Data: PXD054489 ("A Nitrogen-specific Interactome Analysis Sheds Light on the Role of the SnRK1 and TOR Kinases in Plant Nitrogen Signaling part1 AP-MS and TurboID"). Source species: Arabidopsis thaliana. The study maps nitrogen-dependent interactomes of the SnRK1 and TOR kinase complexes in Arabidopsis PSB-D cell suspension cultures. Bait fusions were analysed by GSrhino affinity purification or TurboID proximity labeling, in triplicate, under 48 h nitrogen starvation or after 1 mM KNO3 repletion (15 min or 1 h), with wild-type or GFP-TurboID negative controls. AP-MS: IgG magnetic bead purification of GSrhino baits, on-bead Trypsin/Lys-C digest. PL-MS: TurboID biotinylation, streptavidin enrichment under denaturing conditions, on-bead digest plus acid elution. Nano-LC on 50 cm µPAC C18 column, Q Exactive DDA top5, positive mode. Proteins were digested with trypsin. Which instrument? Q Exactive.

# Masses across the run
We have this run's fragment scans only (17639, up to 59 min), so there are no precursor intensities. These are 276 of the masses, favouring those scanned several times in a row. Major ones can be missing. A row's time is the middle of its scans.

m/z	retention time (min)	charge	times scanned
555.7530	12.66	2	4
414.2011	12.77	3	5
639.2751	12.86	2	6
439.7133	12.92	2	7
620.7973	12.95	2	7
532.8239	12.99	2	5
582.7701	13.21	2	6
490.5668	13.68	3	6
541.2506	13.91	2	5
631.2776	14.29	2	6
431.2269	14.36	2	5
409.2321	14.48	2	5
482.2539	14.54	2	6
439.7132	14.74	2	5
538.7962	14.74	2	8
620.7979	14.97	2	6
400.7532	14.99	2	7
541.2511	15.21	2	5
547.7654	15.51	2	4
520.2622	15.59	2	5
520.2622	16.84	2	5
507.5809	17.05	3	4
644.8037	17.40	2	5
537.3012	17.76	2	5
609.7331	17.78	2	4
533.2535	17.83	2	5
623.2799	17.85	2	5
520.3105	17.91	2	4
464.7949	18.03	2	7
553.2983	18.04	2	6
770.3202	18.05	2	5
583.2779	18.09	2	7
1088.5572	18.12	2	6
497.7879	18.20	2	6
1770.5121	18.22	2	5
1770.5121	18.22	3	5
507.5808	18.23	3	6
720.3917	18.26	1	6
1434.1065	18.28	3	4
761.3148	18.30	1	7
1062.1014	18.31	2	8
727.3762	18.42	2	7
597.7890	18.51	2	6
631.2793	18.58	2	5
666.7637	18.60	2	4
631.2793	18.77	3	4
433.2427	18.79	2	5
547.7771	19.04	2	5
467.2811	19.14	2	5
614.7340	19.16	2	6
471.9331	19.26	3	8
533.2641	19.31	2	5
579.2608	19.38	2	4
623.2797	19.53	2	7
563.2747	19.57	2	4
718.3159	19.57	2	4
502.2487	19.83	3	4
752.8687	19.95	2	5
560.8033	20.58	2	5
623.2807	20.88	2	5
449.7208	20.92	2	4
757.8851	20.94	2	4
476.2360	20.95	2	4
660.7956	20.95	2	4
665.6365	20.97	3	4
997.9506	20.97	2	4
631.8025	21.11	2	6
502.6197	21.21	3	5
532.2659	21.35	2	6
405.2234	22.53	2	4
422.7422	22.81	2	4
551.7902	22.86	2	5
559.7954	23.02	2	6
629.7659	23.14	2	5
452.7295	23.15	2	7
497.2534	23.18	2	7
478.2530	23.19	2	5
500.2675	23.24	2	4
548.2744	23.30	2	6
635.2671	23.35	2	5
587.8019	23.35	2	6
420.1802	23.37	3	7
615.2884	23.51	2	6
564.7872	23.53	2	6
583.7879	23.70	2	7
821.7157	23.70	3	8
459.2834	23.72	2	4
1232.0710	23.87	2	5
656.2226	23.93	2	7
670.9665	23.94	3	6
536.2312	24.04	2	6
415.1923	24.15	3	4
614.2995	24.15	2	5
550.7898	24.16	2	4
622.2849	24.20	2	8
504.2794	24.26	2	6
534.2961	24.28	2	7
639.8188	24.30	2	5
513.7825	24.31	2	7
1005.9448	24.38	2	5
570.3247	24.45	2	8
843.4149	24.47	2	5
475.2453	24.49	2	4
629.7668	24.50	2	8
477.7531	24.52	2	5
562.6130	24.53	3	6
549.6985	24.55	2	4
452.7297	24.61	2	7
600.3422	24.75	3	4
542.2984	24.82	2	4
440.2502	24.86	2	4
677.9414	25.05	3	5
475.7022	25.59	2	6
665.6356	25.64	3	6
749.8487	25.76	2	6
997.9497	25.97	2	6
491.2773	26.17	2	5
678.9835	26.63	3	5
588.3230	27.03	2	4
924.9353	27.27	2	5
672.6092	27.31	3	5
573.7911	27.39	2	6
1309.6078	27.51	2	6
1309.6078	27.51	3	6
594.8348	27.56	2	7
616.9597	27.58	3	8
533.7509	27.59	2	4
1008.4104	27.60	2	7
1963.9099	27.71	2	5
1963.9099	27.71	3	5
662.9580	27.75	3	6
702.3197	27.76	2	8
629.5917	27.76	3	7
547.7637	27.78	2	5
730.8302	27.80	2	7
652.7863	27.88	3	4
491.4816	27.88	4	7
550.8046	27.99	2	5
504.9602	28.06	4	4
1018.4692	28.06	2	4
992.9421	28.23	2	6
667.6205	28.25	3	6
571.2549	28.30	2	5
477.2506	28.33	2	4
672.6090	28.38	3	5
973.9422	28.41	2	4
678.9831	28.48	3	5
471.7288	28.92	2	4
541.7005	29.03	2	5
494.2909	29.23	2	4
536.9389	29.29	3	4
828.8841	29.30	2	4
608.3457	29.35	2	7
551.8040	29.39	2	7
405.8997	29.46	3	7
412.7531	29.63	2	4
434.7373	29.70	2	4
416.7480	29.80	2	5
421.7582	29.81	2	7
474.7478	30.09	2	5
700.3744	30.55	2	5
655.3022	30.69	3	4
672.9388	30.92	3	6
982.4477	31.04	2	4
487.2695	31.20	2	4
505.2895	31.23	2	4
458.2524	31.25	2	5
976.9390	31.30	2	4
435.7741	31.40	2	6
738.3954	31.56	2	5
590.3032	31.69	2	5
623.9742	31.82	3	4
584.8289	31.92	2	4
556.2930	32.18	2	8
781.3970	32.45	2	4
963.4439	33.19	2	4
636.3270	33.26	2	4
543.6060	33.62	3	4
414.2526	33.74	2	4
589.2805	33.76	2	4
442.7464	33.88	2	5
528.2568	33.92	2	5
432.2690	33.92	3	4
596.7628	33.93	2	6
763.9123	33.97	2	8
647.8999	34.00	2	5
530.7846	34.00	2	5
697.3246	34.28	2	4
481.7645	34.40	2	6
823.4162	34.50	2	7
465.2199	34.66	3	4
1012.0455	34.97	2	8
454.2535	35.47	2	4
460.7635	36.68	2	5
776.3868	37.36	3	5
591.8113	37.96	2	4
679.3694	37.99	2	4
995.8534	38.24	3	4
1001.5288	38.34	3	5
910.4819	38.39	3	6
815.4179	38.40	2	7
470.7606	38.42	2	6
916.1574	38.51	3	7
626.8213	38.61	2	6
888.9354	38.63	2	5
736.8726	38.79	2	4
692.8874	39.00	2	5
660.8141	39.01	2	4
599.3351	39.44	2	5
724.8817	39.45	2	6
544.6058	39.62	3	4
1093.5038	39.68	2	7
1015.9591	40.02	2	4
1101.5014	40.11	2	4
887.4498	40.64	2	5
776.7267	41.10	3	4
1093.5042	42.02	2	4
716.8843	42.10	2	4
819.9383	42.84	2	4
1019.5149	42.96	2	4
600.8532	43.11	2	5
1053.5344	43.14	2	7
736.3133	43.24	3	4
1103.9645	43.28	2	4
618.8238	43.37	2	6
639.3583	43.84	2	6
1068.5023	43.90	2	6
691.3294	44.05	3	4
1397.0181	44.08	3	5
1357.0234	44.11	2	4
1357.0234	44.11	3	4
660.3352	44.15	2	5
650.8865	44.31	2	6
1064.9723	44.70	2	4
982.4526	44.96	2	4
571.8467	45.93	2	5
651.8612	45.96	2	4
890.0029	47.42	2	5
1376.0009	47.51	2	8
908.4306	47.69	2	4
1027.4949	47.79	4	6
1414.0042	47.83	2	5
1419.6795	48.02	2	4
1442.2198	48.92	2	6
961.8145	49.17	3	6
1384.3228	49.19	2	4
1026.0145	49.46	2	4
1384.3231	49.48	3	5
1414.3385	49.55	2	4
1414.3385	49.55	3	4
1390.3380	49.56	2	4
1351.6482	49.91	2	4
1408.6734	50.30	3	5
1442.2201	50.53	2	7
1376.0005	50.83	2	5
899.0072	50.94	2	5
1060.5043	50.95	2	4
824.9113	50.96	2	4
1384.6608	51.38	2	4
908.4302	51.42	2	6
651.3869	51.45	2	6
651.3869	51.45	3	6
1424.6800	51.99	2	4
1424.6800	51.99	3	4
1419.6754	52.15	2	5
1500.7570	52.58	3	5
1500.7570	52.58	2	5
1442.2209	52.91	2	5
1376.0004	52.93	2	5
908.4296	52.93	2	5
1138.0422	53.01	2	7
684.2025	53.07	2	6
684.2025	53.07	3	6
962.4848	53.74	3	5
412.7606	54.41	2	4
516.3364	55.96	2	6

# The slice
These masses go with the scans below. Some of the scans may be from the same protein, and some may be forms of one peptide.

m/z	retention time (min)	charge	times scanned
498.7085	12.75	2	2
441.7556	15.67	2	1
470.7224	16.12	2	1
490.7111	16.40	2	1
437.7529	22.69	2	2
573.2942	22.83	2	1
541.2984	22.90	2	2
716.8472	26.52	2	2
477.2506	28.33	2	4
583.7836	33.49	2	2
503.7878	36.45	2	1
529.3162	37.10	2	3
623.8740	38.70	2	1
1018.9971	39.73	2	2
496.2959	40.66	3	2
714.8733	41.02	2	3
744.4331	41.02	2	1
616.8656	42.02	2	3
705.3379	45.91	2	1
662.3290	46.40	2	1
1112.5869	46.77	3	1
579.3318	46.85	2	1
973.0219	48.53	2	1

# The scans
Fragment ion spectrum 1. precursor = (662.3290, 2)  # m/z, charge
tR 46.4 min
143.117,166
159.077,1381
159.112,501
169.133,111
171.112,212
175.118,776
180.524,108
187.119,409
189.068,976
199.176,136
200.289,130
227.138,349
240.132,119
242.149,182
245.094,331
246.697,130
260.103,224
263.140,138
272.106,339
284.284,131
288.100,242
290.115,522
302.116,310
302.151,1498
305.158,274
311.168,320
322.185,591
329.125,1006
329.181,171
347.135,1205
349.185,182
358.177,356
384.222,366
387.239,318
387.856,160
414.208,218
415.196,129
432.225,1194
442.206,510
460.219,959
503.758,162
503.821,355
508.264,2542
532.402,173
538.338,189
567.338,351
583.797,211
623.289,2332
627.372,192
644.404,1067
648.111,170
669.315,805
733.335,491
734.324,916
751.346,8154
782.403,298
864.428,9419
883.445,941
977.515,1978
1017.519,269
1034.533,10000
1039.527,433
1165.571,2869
Suggested sequence: SAMGLIQDWFR
Assignment confidence: 0.99
Protein: Acetyl-CoA carboxylase 2 (ACC2, F4I1L3)
Identified fragments: 143.12 -> int GL-28, 159.08 -> b2, 171.11 -> int GL, 175.12 -> y1, 189.07 -> int MG, 242.15 -> int IQ, 260.10 -> int AMG, 272.11 -> b3-18, 290.12 -> b3, 302.15 -> int MGL, 305.16 -> y2-17, 322.19 -> y2, 329.13 -> b4-18, 347.14 -> b4, 432.23 -> a5, 442.21 -> b5-18, 460.22 -> b5, 508.26 -> y3, 623.29 -> y4, 733.34 -> y5-18, 734.32 -> y5-17, 751.35 -> y5, 864.43 -> y6, 977.52 -> y7, 1034.53 -> y8, 1165.57 -> y9

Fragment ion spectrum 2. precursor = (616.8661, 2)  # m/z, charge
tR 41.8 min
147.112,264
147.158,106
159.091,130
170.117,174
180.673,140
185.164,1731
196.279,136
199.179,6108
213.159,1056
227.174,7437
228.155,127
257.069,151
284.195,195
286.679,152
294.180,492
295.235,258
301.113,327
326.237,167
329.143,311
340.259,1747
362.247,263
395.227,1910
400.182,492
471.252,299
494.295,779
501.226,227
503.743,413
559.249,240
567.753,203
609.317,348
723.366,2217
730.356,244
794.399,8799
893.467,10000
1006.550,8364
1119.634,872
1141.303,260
Suggested sequence: LLIVANDVTFK
Assignment confidence: 0.99
Protein: Acetyl-CoA carboxylase 2 (ACC2, F4I1L3)
Identified fragments: 147.11 -> y1, 185.16 -> int IV-28, 199.18 -> a2, 213.16 -> int IV, 227.17 -> b2, 284.20 -> int IVA, 294.18 -> y2, 301.11 -> int AND, 329.14 -> int NDV, 340.26 -> b3, 395.23 -> y3, 400.18 -> int VAND, 494.30 -> y4, 609.32 -> y5, 723.37 -> y6, 794.40 -> y7, 893.47 -> y8, 1006.55 -> y9, 1119.63 -> y10

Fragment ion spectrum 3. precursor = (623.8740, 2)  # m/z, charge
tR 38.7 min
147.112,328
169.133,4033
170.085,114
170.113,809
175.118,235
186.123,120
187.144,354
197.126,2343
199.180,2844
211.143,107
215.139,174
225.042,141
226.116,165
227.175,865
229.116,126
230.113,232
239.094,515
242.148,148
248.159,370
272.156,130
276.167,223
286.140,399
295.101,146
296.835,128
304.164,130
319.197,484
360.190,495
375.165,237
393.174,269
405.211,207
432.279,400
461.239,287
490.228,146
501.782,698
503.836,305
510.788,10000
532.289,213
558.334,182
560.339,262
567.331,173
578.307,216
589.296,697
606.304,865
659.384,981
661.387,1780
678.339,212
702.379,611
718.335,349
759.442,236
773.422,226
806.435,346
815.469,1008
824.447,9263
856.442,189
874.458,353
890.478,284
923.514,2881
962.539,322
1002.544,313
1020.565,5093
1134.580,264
Suggested sequence: LLPVYTQIATK
Assignment confidence: 0.99
Protein: Acetyl-CoA carboxylase 2 (ACC2, F4I1L3)
Identified fragments: 147.11 -> y1, 169.13 -> int PV-28, 197.13 -> int PV, 199.18 -> a2, 211.14 -> int LP, 227.18 -> b2, 230.11 -> int TQ, 242.15 -> int QI, 248.16 -> y2, 319.20 -> y3, 360.19 -> int PVY, 375.17 -> int YTQ-18, 393.17 -> int YTQ, 432.28 -> y4, 461.24 -> int PVYT, 501.78 -> y9-18^2+, 510.79 -> y9^2+, 560.34 -> y5, 567.33 -> y10^2+, 589.30 -> int PVYTQ, 661.39 -> y6, 702.38 -> int PVYTQI, 806.44 -> y7-18, 815.47 -> b7, 824.45 -> y7, 923.51 -> y8, 1020.57 -> y9

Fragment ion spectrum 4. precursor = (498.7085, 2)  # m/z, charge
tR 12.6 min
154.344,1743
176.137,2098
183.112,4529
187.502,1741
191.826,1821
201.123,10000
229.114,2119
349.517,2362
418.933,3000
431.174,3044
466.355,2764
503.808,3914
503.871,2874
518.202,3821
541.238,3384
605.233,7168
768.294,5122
Suggested sequence: EVYSSHM[+15.9949]Q
Assignment confidence: 0.90
Next best: EVYSSH[+15.9949]MQ, probability 0.05
Positional isomers that this scan does not fully resolve.
Protein: Acetyl-CoA carboxylase 2 (ACC2, F4I1L3) (or a close relative)
Identified fragments, assuming the first: 201.12 -> a2, 229.11 -> b2, 431.17 -> y3, 518.20 -> y4, 541.24 -> y5-64, 605.23 -> y5, 768.29 -> y6

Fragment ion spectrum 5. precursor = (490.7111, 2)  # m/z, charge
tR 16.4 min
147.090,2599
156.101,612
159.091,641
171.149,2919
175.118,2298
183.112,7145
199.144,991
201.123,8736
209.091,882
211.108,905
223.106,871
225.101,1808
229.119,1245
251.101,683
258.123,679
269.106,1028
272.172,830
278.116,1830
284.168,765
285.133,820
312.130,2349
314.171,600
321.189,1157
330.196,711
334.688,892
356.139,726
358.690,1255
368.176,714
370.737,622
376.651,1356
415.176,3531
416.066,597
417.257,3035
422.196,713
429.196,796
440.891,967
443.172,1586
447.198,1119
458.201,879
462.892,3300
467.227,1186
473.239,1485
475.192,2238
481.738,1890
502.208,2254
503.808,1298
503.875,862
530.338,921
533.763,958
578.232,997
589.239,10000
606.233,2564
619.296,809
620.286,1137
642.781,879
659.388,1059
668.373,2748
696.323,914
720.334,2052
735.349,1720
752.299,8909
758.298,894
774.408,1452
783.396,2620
Against scan 4, the neutral mass is about 15.99 Da lighter. The peaks in common include that scan's b2. Shifted by that mass: scan 4's y3 to 415.18, y4 to 502.21, y5 to 589.24, y6 to 752.30.
Suggested sequence: EVYSSHMQ
Assignment confidence: 0.99
Protein: Acetyl-CoA carboxylase 2 (ACC2, F4I1L3) (or a close relative)
Identified fragments: 201.12 -> a2, 211.11 -> b2-18, 229.12 -> b2, 278.12 -> y2, 312.13 -> int SSH, 356.14 -> int SHM, 376.65 -> y6^2+, 415.18 -> y3, 443.17 -> int SSHM, 475.19 -> int YSSH, 502.21 -> y4, 589.24 -> y5, 752.30 -> y6

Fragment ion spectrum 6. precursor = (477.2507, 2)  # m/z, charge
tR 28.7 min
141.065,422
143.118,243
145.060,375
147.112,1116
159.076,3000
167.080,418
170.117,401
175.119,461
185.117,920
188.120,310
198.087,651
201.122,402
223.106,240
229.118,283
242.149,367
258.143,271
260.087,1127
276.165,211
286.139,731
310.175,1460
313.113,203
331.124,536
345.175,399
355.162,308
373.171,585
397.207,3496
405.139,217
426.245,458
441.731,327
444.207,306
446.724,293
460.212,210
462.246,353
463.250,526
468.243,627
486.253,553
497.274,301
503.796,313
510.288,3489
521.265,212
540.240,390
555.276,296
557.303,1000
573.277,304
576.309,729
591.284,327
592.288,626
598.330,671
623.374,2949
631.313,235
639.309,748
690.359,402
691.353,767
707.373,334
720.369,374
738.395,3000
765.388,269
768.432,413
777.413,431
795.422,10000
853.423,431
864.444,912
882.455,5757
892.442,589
Suggested sequence: ASGDILSYK
Assignment confidence: 0.99
Protein: Acetyl-CoA carboxylase 2 (ACC2, F4I1L3)
Identified fragments: 141.07 -> b2-18, 145.06 -> int SG, 147.11 -> y1, 159.08 -> b2, 198.09 -> b3-18, 201.12 -> int LS, 229.12 -> int DI, 260.09 -> int SGD, 286.14 -> int GDI, 310.18 -> y2, 313.11 -> b4-18, 331.12 -> b4, 373.17 -> int SGDI, 397.21 -> y3, 441.73 -> y8^2+, 444.21 -> b5, 468.24 -> prec-18^2+, 510.29 -> y4, 623.37 -> y5, 738.40 -> y6, 777.41 -> y7-18, 795.42 -> y7, 864.44 -> y8-18, 882.46 -> y8

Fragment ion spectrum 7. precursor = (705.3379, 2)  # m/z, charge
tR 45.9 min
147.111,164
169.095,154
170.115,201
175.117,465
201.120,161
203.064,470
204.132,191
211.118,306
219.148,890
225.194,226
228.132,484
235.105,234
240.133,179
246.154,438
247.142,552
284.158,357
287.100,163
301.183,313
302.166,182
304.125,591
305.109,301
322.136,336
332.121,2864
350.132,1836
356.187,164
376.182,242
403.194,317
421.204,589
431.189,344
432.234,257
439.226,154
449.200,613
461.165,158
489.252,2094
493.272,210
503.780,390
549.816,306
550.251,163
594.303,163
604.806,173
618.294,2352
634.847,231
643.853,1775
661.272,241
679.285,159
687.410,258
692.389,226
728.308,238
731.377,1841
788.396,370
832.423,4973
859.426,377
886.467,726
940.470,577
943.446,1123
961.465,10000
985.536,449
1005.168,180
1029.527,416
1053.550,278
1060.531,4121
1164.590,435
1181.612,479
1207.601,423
Suggested sequence: N[+0.9840]SFVETLEGWAR
Assignment confidence: 0.98
Protein: Acetyl-CoA carboxylase 2 (ACC2, F4I1L3)
Identified fragments: 175.12 -> y1, 203.06 -> b2, 219.15 -> int FV-28, 235.11 -> int SF, 246.15 -> y2, 247.14 -> int FV, 322.14 -> a3, 332.12 -> b3-18, 350.13 -> b3, 376.18 -> int FVE, 421.20 -> a4, 431.19 -> b4-18, 432.23 -> y3, 449.20 -> b4, 489.25 -> y4, 618.29 -> y5, 661.27 -> b6-18, 679.29 -> b6, 731.38 -> y6, 832.42 -> y7, 943.45 -> y8-18, 961.47 -> y8, 1060.53 -> y9, 1207.60 -> y10

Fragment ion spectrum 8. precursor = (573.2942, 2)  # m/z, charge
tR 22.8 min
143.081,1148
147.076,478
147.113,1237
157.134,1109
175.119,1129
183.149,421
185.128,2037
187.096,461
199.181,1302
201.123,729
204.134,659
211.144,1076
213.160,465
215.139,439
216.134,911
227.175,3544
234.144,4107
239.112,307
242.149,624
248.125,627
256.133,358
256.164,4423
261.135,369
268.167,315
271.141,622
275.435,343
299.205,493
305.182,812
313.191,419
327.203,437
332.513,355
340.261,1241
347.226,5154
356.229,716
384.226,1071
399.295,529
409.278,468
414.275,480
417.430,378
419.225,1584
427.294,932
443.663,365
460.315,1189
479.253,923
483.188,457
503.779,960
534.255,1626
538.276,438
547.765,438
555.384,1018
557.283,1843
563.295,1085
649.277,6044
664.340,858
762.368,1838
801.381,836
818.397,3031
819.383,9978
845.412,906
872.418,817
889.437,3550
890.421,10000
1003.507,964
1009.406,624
Suggested sequence: AAIAGIN[+0.9840]DNTGK
Assignment confidence: 0.99
Protein: Acetyl-CoA carboxylase 2 (ACC2, F4I1L3)
Identified fragments: 143.08 -> b2, 147.11 -> y1, 157.13 -> int AI-28, 185.13 -> int AI, 204.13 -> y2, 242.15 -> int IAG, 256.16 -> b3, 305.18 -> y3, 327.20 -> b4, 356.23 -> a5, 384.23 -> b5, 419.23 -> y4, 534.26 -> y5, 649.28 -> y6, 762.37 -> y7, 801.38 -> y8-18, 819.38 -> y8, 872.42 -> y9-18, 890.42 -> y9, 1003.51 -> y10

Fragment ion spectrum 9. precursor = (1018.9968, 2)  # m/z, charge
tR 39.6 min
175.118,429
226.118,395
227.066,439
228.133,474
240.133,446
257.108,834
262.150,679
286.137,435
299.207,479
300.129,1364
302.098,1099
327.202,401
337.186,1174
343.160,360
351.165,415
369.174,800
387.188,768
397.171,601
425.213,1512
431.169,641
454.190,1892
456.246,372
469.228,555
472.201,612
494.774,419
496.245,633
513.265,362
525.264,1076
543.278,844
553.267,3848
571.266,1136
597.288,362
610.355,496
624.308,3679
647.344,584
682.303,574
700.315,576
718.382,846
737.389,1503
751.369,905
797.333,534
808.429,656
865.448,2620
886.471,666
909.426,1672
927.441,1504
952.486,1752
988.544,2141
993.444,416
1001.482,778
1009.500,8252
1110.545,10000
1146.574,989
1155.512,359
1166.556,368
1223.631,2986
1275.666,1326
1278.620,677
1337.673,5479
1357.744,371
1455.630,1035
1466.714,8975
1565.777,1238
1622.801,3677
Suggested sequence: EDGLGVENLTGSGAIAGAYSR
Assignment confidence: 0.99
Protein: Acetyl-CoA carboxylase 2 (ACC2, F4I1L3)
Identified fragments: 175.12 -> y1, 227.07 -> b2-18, 228.13 -> int NL, 262.15 -> y2, 286.14 -> int DGL, 302.10 -> b3, 327.20 -> int GLGV, 343.16 -> int VEN, 397.17 -> b4-18, 425.21 -> y3, 454.19 -> b5-18, 456.25 -> int VENL, 472.20 -> b5, 496.25 -> y4, 543.28 -> a6, 553.27 -> y5, 571.27 -> b6, 624.31 -> y6, 682.30 -> b7-18, 700.32 -> b7, 737.39 -> y7, 797.33 -> b8-17, 808.43 -> y8, 865.45 -> y9, 909.43 -> b9-18, 927.44 -> b9, 952.49 -> y10, 1009.50 -> y11, 1110.55 -> y12, 1155.51 -> b12-17, 1223.63 -> y13, 1337.67 -> y14, 1466.71 -> y15, 1565.78 -> y16, 1622.80 -> y17

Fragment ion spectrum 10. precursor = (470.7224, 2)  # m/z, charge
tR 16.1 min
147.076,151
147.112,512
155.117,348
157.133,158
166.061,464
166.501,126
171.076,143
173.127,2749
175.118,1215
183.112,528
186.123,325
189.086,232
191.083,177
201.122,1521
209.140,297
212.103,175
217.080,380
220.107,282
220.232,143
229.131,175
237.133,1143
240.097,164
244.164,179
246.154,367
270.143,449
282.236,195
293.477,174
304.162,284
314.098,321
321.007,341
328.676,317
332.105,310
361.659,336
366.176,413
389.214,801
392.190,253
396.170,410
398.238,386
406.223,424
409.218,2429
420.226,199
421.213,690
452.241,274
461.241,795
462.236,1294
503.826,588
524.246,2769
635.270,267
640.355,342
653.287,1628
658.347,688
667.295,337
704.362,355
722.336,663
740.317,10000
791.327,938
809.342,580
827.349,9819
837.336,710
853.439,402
Suggested sequence: LSSEDYAR
Assignment confidence: 0.99
Protein: Acetyl-CoA carboxylase 2 (ACC2, F4I1L3)
Identified fragments: 173.13 -> a2, 175.12 -> y1, 183.11 -> b2-18, 189.09 -> int SE-28, 201.12 -> b2, 217.08 -> int SE, 229.13 -> y2-17, 246.15 -> y2, 270.14 -> b3-18, 314.10 -> int SED-18, 332.11 -> int SED, 361.66 -> y6-18^2+, 392.19 -> y3-17, 409.22 -> y3, 524.25 -> y4, 635.27 -> y5-18, 653.29 -> y5, 740.32 -> y6, 809.34 -> y7-18, 827.35 -> y7

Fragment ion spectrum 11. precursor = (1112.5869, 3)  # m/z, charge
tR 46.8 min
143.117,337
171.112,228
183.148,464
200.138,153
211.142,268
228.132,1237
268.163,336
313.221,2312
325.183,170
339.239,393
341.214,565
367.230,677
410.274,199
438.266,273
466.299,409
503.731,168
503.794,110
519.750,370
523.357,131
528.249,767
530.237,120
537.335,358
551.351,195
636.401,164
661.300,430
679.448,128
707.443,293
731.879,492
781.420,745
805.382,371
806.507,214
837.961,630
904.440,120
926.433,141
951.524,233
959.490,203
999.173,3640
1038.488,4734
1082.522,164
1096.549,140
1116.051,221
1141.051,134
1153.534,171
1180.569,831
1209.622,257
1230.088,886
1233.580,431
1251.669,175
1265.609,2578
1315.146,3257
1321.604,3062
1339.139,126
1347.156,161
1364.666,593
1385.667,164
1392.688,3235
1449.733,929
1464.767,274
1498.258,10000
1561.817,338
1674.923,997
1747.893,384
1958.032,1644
Suggested sequence: LGGIPIGVVAVETQTVMHVIPADPGQLDSHER
Assignment confidence: 0.99
Protein: Acetyl-CoA carboxylase 2 (ACC2, F4I1L3)
Identified fragments: 143.12 -> a2, 171.11 -> b2, 183.15 -> int IP-28, 200.14 -> a3, 211.14 -> int IP, 228.13 -> b3, 268.16 -> int GIP, 313.22 -> a4, 325.18 -> int GGIP, 341.21 -> b4, 367.23 -> int PIGV, 410.27 -> a5, 438.27 -> b5, 466.30 -> int PIGVV, 519.75 -> y9^2+, 523.36 -> a6, 528.25 -> y4, 537.34 -> int PIGVVA, 551.35 -> b6, 661.30 -> y12^2+, 679.45 -> a8, 707.44 -> b8, 806.51 -> b9, 951.52 -> b19^2+, 1038.49 -> y9, 1116.05 -> y20^2+, 1180.57 -> y21^2+, 1230.09 -> y22^2+, 1265.61 -> y23^2+, 1315.15 -> y24^2+, 1321.60 -> y12, 1364.67 -> y25^2+, 1449.73 -> y27^2+, 1498.26 -> y28^2+

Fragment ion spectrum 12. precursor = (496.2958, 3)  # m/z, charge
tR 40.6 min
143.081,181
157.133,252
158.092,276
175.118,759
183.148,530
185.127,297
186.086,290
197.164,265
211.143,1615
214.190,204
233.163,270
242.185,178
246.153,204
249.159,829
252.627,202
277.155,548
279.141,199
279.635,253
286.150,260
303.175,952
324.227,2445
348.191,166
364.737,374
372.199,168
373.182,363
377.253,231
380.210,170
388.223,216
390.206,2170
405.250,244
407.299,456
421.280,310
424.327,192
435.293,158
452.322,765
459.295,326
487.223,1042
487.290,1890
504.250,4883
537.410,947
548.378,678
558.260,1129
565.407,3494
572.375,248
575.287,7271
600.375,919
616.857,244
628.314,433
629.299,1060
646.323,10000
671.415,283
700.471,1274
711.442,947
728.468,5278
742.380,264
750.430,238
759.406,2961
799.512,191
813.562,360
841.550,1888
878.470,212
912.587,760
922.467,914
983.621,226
Suggested sequence: KLPLIYLAANSGAR
Assignment confidence: 0.99
Protein: Acetyl-CoA carboxylase 2 (ACC2, F4I1L3) (or a close relative)
Identified fragments: 143.08 -> int AA, 157.13 -> int LA-28, 158.09 -> y1-17, 175.12 -> y1, 183.15 -> int LP-28, 185.13 -> int LA, 186.09 -> int AN, 211.14 -> int LP, 214.19 -> a2, 242.19 -> b2, 246.15 -> y2, 249.16 -> int IY-28, 252.63 -> y5^2+, 277.16 -> int IY, 279.14 -> y6-18^2+, 279.64 -> y6-17^2+, 286.15 -> y3-17, 303.18 -> y3, 324.23 -> int LPL, 348.19 -> int YLA, 364.74 -> b6^2+, 372.20 -> y4-18, 373.18 -> y4-17, 380.21 -> y8^2+, 390.21 -> y4, 421.28 -> b7^2+, 424.33 -> a4, 435.29 -> b4-17, 452.32 -> b4, 487.22 -> y5-17, 487.29 -> int PLIY, 504.25 -> y5, 537.41 -> a5, 548.38 -> b5-17, 558.26 -> y6-17, 565.41 -> b5, 575.29 -> y6, 600.38 -> int PLIYL, 628.31 -> y7-18, 629.30 -> y7-17, 646.32 -> y7, 700.47 -> a6, 711.44 -> b6-17, 728.47 -> b6, 742.38 -> y8-17, 759.41 -> y8, 841.55 -> b7, 912.59 -> b8, 922.47 -> y9, 983.62 -> b9

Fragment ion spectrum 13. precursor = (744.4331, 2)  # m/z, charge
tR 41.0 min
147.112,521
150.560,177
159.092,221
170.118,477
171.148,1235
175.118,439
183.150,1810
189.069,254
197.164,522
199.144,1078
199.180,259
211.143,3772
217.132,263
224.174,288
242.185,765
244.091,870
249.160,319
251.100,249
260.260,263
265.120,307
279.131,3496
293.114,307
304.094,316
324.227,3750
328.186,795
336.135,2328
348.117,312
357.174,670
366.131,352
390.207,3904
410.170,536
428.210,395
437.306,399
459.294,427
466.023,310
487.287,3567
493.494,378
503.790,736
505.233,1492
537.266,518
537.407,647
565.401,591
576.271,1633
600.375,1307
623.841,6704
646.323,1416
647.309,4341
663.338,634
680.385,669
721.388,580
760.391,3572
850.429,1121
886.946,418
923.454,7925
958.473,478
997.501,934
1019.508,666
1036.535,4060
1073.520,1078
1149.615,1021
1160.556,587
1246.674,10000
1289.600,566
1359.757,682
Relative to scan 12, this peptide measures about 0.99 Da heavier. Recurring here: scan 12's b2, b5, y1 and y4. Shifted by that mass: that scan's y5 to 505.23, y6 to 576.27, y7 to 647.31, y8 to 760.39, y9 to 923.45.
Suggested sequence: KLPLIYLAAN[+0.9840]SGAR
Assignment confidence: 0.99
Protein: Acetyl-CoA carboxylase 2 (ACC2, F4I1L3) (or a close relative)
Identified fragments: 175.12 -> y1, 183.15 -> int LP-28, 211.14 -> int LP, 224.17 -> b2-18, 242.19 -> b2, 324.23 -> int LPL, 390.21 -> y4, 487.29 -> int PLIY, 505.23 -> y5, 537.41 -> a5, 565.40 -> b5, 576.27 -> y6, 600.38 -> int PLIYL, 623.84 -> y12^2+, 647.31 -> y7, 680.39 -> y13^2+, 760.39 -> y8, 923.45 -> y9, 1019.51 -> y10-17, 1036.54 -> y10, 1149.62 -> y11, 1246.67 -> y12, 1359.76 -> y13

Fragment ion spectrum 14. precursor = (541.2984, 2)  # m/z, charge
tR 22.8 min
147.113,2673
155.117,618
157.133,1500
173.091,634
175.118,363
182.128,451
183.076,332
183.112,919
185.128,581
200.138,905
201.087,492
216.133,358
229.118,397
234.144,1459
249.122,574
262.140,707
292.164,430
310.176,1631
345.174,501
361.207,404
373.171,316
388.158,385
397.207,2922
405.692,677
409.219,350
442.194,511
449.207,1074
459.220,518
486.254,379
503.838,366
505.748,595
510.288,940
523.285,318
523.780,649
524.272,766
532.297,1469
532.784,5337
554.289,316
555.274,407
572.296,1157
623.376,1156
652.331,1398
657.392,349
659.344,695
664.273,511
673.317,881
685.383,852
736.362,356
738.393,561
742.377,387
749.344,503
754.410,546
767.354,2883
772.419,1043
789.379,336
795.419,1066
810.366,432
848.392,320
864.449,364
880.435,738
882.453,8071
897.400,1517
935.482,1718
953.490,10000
Relative to scan 6, this peptide measures about 128.10 Da heavier. Shared peaks include that scan's y1, y2, y3, y4, y5, y6, y7 and y8. Shifted by that mass: scan 6's b4 to 459.22 (b5 here), b5 to 572.30 (b6 here).
Suggested sequence: KASGDILSYK
Assignment confidence: 0.99
Protein: Acetyl-CoA carboxylase 2 (ACC2, F4I1L3)
Identified fragments: 147.11 -> y1, 182.13 -> b2-18, 183.11 -> b2-17, 200.14 -> b2, 229.12 -> int DI, 292.16 -> y2-18, 310.18 -> y2, 373.17 -> int SGDI, 397.21 -> y3, 442.19 -> b5-17, 459.22 -> b5, 510.29 -> y4, 532.30 -> prec-18^2+, 532.78 -> prec-17^2+, 554.29 -> b6-18, 555.27 -> b6-17, 572.30 -> b6, 623.38 -> y5, 657.39 -> a7, 685.38 -> b7, 738.39 -> y6, 754.41 -> b8-18, 772.42 -> b8, 795.42 -> y7, 864.45 -> y8-18, 882.45 -> y8, 935.48 -> b9, 953.49 -> y9

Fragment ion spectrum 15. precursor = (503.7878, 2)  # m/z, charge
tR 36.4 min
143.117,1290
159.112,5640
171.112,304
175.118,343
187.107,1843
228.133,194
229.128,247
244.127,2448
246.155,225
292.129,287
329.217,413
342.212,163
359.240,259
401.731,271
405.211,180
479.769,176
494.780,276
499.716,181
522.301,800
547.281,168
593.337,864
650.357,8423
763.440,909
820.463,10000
Suggested sequence: SVGIGAYLAR
Assignment confidence: 0.99
Protein: Acetyl-CoA carboxylase 2 (ACC2, F4I1L3)
Identified fragments: 143.12 -> int GI-28, 159.11 -> a2, 171.11 -> int GI, 175.12 -> y1, 187.11 -> b2, 228.13 -> int GIG, 229.13 -> y2-17, 244.13 -> b3, 246.16 -> y2, 292.13 -> int GAY, 342.21 -> y3-17, 359.24 -> y3, 405.21 -> int IGAY, 494.78 -> prec-18^2+, 522.30 -> y4, 593.34 -> y5, 650.36 -> y6, 763.44 -> y7, 820.46 -> y8

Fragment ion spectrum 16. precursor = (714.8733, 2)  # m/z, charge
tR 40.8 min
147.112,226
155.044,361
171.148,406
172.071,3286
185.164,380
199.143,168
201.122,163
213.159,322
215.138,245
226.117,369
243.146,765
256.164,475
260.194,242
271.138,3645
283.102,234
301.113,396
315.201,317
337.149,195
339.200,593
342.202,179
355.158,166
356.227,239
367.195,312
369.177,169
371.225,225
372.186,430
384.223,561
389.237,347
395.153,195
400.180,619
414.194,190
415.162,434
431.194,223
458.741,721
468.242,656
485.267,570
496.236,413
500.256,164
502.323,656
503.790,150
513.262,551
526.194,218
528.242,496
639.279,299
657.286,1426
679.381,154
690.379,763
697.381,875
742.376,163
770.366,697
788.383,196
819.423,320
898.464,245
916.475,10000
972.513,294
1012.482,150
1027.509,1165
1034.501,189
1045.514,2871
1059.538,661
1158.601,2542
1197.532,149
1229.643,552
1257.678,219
Suggested sequence: GNVLEPEGMIEIK
Assignment confidence: 0.99
Protein: Acetyl-CoA carboxylase 2 (ACC2, F4I1L3)
Identified fragments: 147.11 -> y1, 155.04 -> b2-17, 172.07 -> b2, 185.16 -> int VL-28, 213.16 -> int VL, 243.15 -> a3, 260.19 -> y2, 271.14 -> b3, 342.20 -> int VLE, 356.23 -> a4, 367.20 -> b4-17, 371.23 -> y3-18, 384.22 -> b4, 389.24 -> y3, 415.16 -> int PEGM, 431.19 -> int EGMI, 458.74 -> y8^2+, 485.27 -> a5, 496.24 -> b5-17, 502.32 -> y4, 513.26 -> b5, 528.24 -> int PEGMI, 657.29 -> int PEGMIE, 690.38 -> y6, 819.42 -> y7, 898.46 -> y8-18, 916.48 -> y8, 1027.51 -> y9-18, 1045.51 -> y9, 1158.60 -> y10, 1257.68 -> y11

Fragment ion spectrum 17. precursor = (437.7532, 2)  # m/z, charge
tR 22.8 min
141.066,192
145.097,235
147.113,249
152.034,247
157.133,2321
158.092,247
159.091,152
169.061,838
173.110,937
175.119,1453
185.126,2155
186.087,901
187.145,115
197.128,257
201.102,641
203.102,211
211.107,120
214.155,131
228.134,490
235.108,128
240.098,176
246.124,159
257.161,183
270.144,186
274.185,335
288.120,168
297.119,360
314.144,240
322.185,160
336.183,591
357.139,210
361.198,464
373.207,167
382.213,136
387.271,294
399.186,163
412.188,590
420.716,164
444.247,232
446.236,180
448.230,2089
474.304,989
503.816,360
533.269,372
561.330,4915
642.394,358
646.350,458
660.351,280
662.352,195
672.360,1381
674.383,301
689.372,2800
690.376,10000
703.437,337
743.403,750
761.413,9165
Suggested sequence: IAESSLVR
Assignment confidence: 0.99
Protein: Acetyl-CoA carboxylase 2 (ACC2, F4I1L3)
Identified fragments: 157.13 -> a2, 158.09 -> y1-17, 175.12 -> y1, 185.13 -> b2, 257.16 -> y2-17, 274.19 -> y2, 288.12 -> int AES, 387.27 -> y3, 474.30 -> y4, 561.33 -> y5, 672.36 -> y6-18, 690.38 -> y6, 743.40 -> y7-18, 761.41 -> y7

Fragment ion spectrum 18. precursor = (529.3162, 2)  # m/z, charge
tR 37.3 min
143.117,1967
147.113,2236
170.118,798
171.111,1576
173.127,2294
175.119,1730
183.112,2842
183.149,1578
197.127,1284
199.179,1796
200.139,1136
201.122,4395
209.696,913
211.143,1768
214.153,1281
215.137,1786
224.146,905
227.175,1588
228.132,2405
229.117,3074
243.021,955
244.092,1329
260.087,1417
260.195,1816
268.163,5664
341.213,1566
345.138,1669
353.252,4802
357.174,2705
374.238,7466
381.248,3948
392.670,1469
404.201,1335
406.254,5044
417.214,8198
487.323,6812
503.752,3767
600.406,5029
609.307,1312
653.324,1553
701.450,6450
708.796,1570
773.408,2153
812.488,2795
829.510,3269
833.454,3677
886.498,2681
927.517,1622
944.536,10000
Suggested sequence: LDQTLINLK
Assignment confidence: 0.99
Protein: Acetyl-CoA carboxylase 2 (ACC2, F4I1L3)
Identified fragments: 147.11 -> y1, 197.13 -> int TL-18, 199.18 -> int LI-28, 200.14 -> int IN-28, 201.12 -> a2, 215.14 -> int TL, 227.18 -> int LI, 228.13 -> int IN, 229.12 -> b2, 244.09 -> int DQ, 260.20 -> y2, 345.14 -> int DQT, 357.17 -> b3, 374.24 -> y3, 406.25 -> y7-18^2+, 487.32 -> y4, 600.41 -> y5, 701.45 -> y6, 812.49 -> y7-17, 829.51 -> y7, 927.52 -> y8-17, 944.54 -> y8

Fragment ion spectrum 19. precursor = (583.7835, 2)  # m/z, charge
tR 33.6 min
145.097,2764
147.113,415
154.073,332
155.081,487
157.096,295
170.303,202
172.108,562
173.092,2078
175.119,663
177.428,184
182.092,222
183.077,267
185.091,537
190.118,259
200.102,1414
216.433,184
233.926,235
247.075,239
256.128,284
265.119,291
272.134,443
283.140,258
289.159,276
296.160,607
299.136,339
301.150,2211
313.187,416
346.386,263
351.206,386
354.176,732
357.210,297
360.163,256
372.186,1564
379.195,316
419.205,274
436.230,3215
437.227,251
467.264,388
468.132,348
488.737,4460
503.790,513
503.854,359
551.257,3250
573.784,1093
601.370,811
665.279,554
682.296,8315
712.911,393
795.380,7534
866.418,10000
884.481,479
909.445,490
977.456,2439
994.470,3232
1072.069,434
Suggested sequence: TAQALMDFNR
Assignment confidence: 0.99
Protein: Acetyl-CoA carboxylase 2 (ACC2, F4I1L3) (or a close relative)
Identified fragments: 145.10 -> a2, 155.08 -> b2-18, 172.11 -> int AQ-28, 173.09 -> b2, 175.12 -> y1, 200.10 -> int AQ, 247.08 -> int MD, 272.13 -> y2-17, 283.14 -> b3-18, 289.16 -> y2, 301.15 -> b3, 313.19 -> int QAL, 354.18 -> b4-18, 372.19 -> b4, 419.21 -> y3-17, 436.23 -> y3, 467.26 -> b5-18, 488.74 -> y8-18^2+, 551.26 -> y4, 682.30 -> y5, 795.38 -> y6, 866.42 -> y7, 977.46 -> y8-17, 994.47 -> y8

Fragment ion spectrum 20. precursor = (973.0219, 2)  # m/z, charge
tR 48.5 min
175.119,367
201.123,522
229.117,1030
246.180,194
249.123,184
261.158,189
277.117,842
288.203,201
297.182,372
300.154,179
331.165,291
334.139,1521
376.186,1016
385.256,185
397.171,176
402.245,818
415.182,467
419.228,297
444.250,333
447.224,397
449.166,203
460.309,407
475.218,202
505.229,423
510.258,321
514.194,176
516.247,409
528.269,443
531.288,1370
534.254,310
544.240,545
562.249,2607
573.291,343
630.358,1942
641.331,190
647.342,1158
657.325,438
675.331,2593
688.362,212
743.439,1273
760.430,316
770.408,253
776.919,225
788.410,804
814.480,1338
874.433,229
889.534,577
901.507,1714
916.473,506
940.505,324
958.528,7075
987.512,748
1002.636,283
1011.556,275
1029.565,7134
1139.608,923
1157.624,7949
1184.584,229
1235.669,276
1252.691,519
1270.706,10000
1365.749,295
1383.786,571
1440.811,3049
Suggested sequence: DLFEGILQAGSAIVENLR
Assignment confidence: 0.99
Protein: Acetyl-CoA carboxylase 2 (ACC2, F4I1L3)
Identified fragments: 175.12 -> y1, 201.12 -> a2, 229.12 -> b2, 249.12 -> int FE-28, 261.16 -> int LF, 277.12 -> int FE, 288.20 -> y2, 300.15 -> int EGI, 334.14 -> int FEG, 376.19 -> b3, 402.25 -> y3, 447.22 -> int LFEG, 505.23 -> b4, 531.29 -> y4, 534.25 -> a5, 544.24 -> b5-18, 562.25 -> b5, 630.36 -> y5, 647.34 -> a6, 657.33 -> b6-18, 675.33 -> b6, 743.44 -> y6, 770.41 -> b7-18, 776.92 -> y15-17^2+, 788.41 -> b7, 814.48 -> y7, 901.51 -> y8, 916.47 -> b8, 958.53 -> y9, 987.51 -> b9, 1011.56 -> y10-18, 1029.57 -> y10, 1139.61 -> y11-18, 1157.62 -> y11, 1184.58 -> b12-18, 1252.69 -> y12-18, 1270.71 -> y12, 1383.79 -> y13, 1440.81 -> y14

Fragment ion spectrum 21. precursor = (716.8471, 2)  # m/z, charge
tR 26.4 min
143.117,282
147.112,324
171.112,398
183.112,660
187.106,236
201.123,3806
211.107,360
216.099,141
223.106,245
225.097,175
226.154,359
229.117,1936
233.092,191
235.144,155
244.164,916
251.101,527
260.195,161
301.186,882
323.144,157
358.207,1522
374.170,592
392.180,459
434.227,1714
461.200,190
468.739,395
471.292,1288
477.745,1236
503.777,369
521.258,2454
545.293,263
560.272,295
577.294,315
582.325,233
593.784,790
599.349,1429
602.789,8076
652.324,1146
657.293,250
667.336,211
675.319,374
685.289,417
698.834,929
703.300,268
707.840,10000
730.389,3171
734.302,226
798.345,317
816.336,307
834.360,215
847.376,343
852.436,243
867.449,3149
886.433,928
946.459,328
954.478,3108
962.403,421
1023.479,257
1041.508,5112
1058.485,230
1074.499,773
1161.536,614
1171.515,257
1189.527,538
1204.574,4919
Against scan 5, this peptide measures about 452.27 Da heavier. The peaks in common include that scan's b2. Shifted by that mass: scan 5's y2 to 730.39 (y7 here), y3 to 867.45 (y8 here), y4 to 954.48 (y9 here), y5 to 1041.51 (y10 here), y6 to 1204.57 (y11 here).
Suggested sequence: EVYSSHMQLGGPK
Assignment confidence: 0.99
Protein: Acetyl-CoA carboxylase 2 (ACC2, F4I1L3) (or a close relative)
Identified fragments: 143.12 -> int LG-28, 147.11 -> y1, 171.11 -> int LG, 201.12 -> a2, 211.11 -> b2-18, 223.11 -> int YS-28, 225.10 -> int SH, 226.15 -> y2-18, 229.12 -> b2, 233.09 -> int YS-18, 244.16 -> y2, 251.10 -> int YS, 301.19 -> y3, 358.21 -> y4, 374.17 -> b3-18, 392.18 -> b3, 434.23 -> y8^2+, 461.20 -> b4-18, 468.74 -> y9-18^2+, 471.29 -> y5, 477.75 -> y9^2+, 521.26 -> y10^2+, 582.33 -> y6-17, 593.78 -> y11-18^2+, 599.35 -> y6, 602.79 -> y11^2+, 652.32 -> y12^2+, 685.29 -> b6-18, 703.30 -> b6, 707.84 -> prec-18^2+, 730.39 -> y7, 816.34 -> b7-18, 867.45 -> y8, 954.48 -> y9, 962.40 -> b8, 1041.51 -> y10, 1161.54 -> a11, 1171.52 -> b11-18, 1189.53 -> b11, 1204.57 -> y11

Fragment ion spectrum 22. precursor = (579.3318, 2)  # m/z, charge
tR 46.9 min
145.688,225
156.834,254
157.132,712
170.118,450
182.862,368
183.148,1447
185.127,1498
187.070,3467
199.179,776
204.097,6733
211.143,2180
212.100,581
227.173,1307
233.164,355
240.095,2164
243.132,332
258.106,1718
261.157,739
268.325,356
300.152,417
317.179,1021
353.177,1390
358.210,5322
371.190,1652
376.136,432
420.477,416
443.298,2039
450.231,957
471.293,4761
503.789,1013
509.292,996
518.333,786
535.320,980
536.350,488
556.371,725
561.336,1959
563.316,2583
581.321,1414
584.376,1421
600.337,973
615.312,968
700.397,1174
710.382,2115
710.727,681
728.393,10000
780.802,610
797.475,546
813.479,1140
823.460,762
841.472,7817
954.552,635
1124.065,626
Suggested sequence: EQLPLFIIAN
Assignment confidence: 0.99
Protein: Acetyl-CoA carboxylase 2 (ACC2, F4I1L3)
Identified fragments: 157.13 -> int IA-28, 183.15 -> int LP-28, 185.13 -> int IA, 187.07 -> y2-17, 199.18 -> int II-28, 204.10 -> y2, 211.14 -> int LP, 227.17 -> int II, 233.16 -> int LF-28, 240.10 -> b2-18, 258.11 -> b2, 261.16 -> int LF, 300.15 -> y3-17, 317.18 -> y3, 353.18 -> b3-18, 358.21 -> int PLF, 371.19 -> b3, 450.23 -> b4-18, 471.29 -> int LPLF, 563.32 -> b5-18, 581.32 -> b5, 584.38 -> int PLFII, 700.40 -> a6, 710.38 -> b6-18, 728.39 -> b6, 813.48 -> a7, 823.46 -> b7-18, 841.47 -> b7, 954.55 -> b8

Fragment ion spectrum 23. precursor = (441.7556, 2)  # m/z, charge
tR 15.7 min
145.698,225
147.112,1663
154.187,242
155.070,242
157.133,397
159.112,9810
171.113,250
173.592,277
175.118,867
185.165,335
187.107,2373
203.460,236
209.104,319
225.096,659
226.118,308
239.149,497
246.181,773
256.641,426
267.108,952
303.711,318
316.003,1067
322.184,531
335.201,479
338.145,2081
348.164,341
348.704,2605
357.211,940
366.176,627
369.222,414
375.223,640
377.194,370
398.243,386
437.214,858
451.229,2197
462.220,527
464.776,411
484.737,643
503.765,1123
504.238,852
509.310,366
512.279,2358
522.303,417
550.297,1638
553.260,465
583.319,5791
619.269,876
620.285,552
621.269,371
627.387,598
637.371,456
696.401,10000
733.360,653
Suggested sequence: SVIAHEVK
Assignment confidence: 0.99
Protein: Acetyl-CoA carboxylase 2 (ACC2, F4I1L3) (or a close relative)
Identified fragments: 147.11 -> y1, 159.11 -> a2, 187.11 -> b2, 209.10 -> int AH, 246.18 -> y2, 256.64 -> y4^2+, 267.11 -> int HE, 322.18 -> int IAH, 338.15 -> int AHE, 348.16 -> int HEV-18, 348.70 -> y6^2+, 357.21 -> y3-18, 366.18 -> int HEV, 375.22 -> y3, 398.24 -> y7^2+, 437.21 -> int AHEV, 451.23 -> int IAHE, 512.28 -> y4, 583.32 -> y5, 696.40 -> y6

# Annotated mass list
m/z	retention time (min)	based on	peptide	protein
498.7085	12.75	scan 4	EVYSSHM[+15.9949]Q (site uncertain)	ACC2 (or a close relative)
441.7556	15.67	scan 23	SVIAHEVK	ACC2 (or a close relative)
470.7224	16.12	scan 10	LSSEDYAR	ACC2
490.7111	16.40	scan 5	EVYSSHMQ	ACC2 (or a close relative)
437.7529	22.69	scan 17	IAESSLVR	ACC2
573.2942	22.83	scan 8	AAIAGIN[+0.9840]DNTGK	ACC2
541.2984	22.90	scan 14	KASGDILSYK	ACC2
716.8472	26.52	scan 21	EVYSSHMQLGGPK	ACC2 (or a close relative)
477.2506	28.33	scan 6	ASGDILSYK	ACC2
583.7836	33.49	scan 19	TAQALMDFNR	ACC2 (or a close relative)
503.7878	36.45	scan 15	SVGIGAYLAR	ACC2
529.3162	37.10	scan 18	LDQTLINLK	ACC2
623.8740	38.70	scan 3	LLPVYTQIATK	ACC2
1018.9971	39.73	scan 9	EDGLGVENLTGSGAIAGAYSR	ACC2
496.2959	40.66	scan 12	KLPLIYLAANSGAR	ACC2 (or a close relative)
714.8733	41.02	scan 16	GNVLEPEGMIEIK	ACC2
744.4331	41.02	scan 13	KLPLIYLAAN[+0.9840]SGAR	ACC2 (or a close relative)
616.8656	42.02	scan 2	LLIVANDVTFK	ACC2
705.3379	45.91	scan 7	N[+0.9840]SFVETLEGWAR	ACC2
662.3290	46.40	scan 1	SAMGLIQDWFR	ACC2
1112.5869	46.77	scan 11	LGGIPIGVVAVETQTVMHVIPADPGQLDSHER	ACC2
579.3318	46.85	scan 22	EQLPLFIIAN	ACC2
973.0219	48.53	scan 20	DLFEGILQAGSAIVENLR	ACC2

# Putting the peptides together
- Scans 1, 2, 3, 4, 5, 6, 7, 8, 9, 10, 11, 12, 13, 14, 15, 16, 17, 18, 19, 20, 21, 22 and 23: 21 peptides of Acetyl-CoA carboxylase 2 (ACC2, F4I1L3). These scans cover residues 1696-1706, 1729-1742, 1772-1779, 1783-1790, 1807-1827, 1842-1851, 1879-1891, 1953-1964, 1973-1984, 1993-2024, 2041-2060, 2070-2087, 2130-2142, 2155-2163, 2192-2202, 2240-2247 and 2251-2271 of its 2355 residues. 5 of the peptides could also come from a close relative.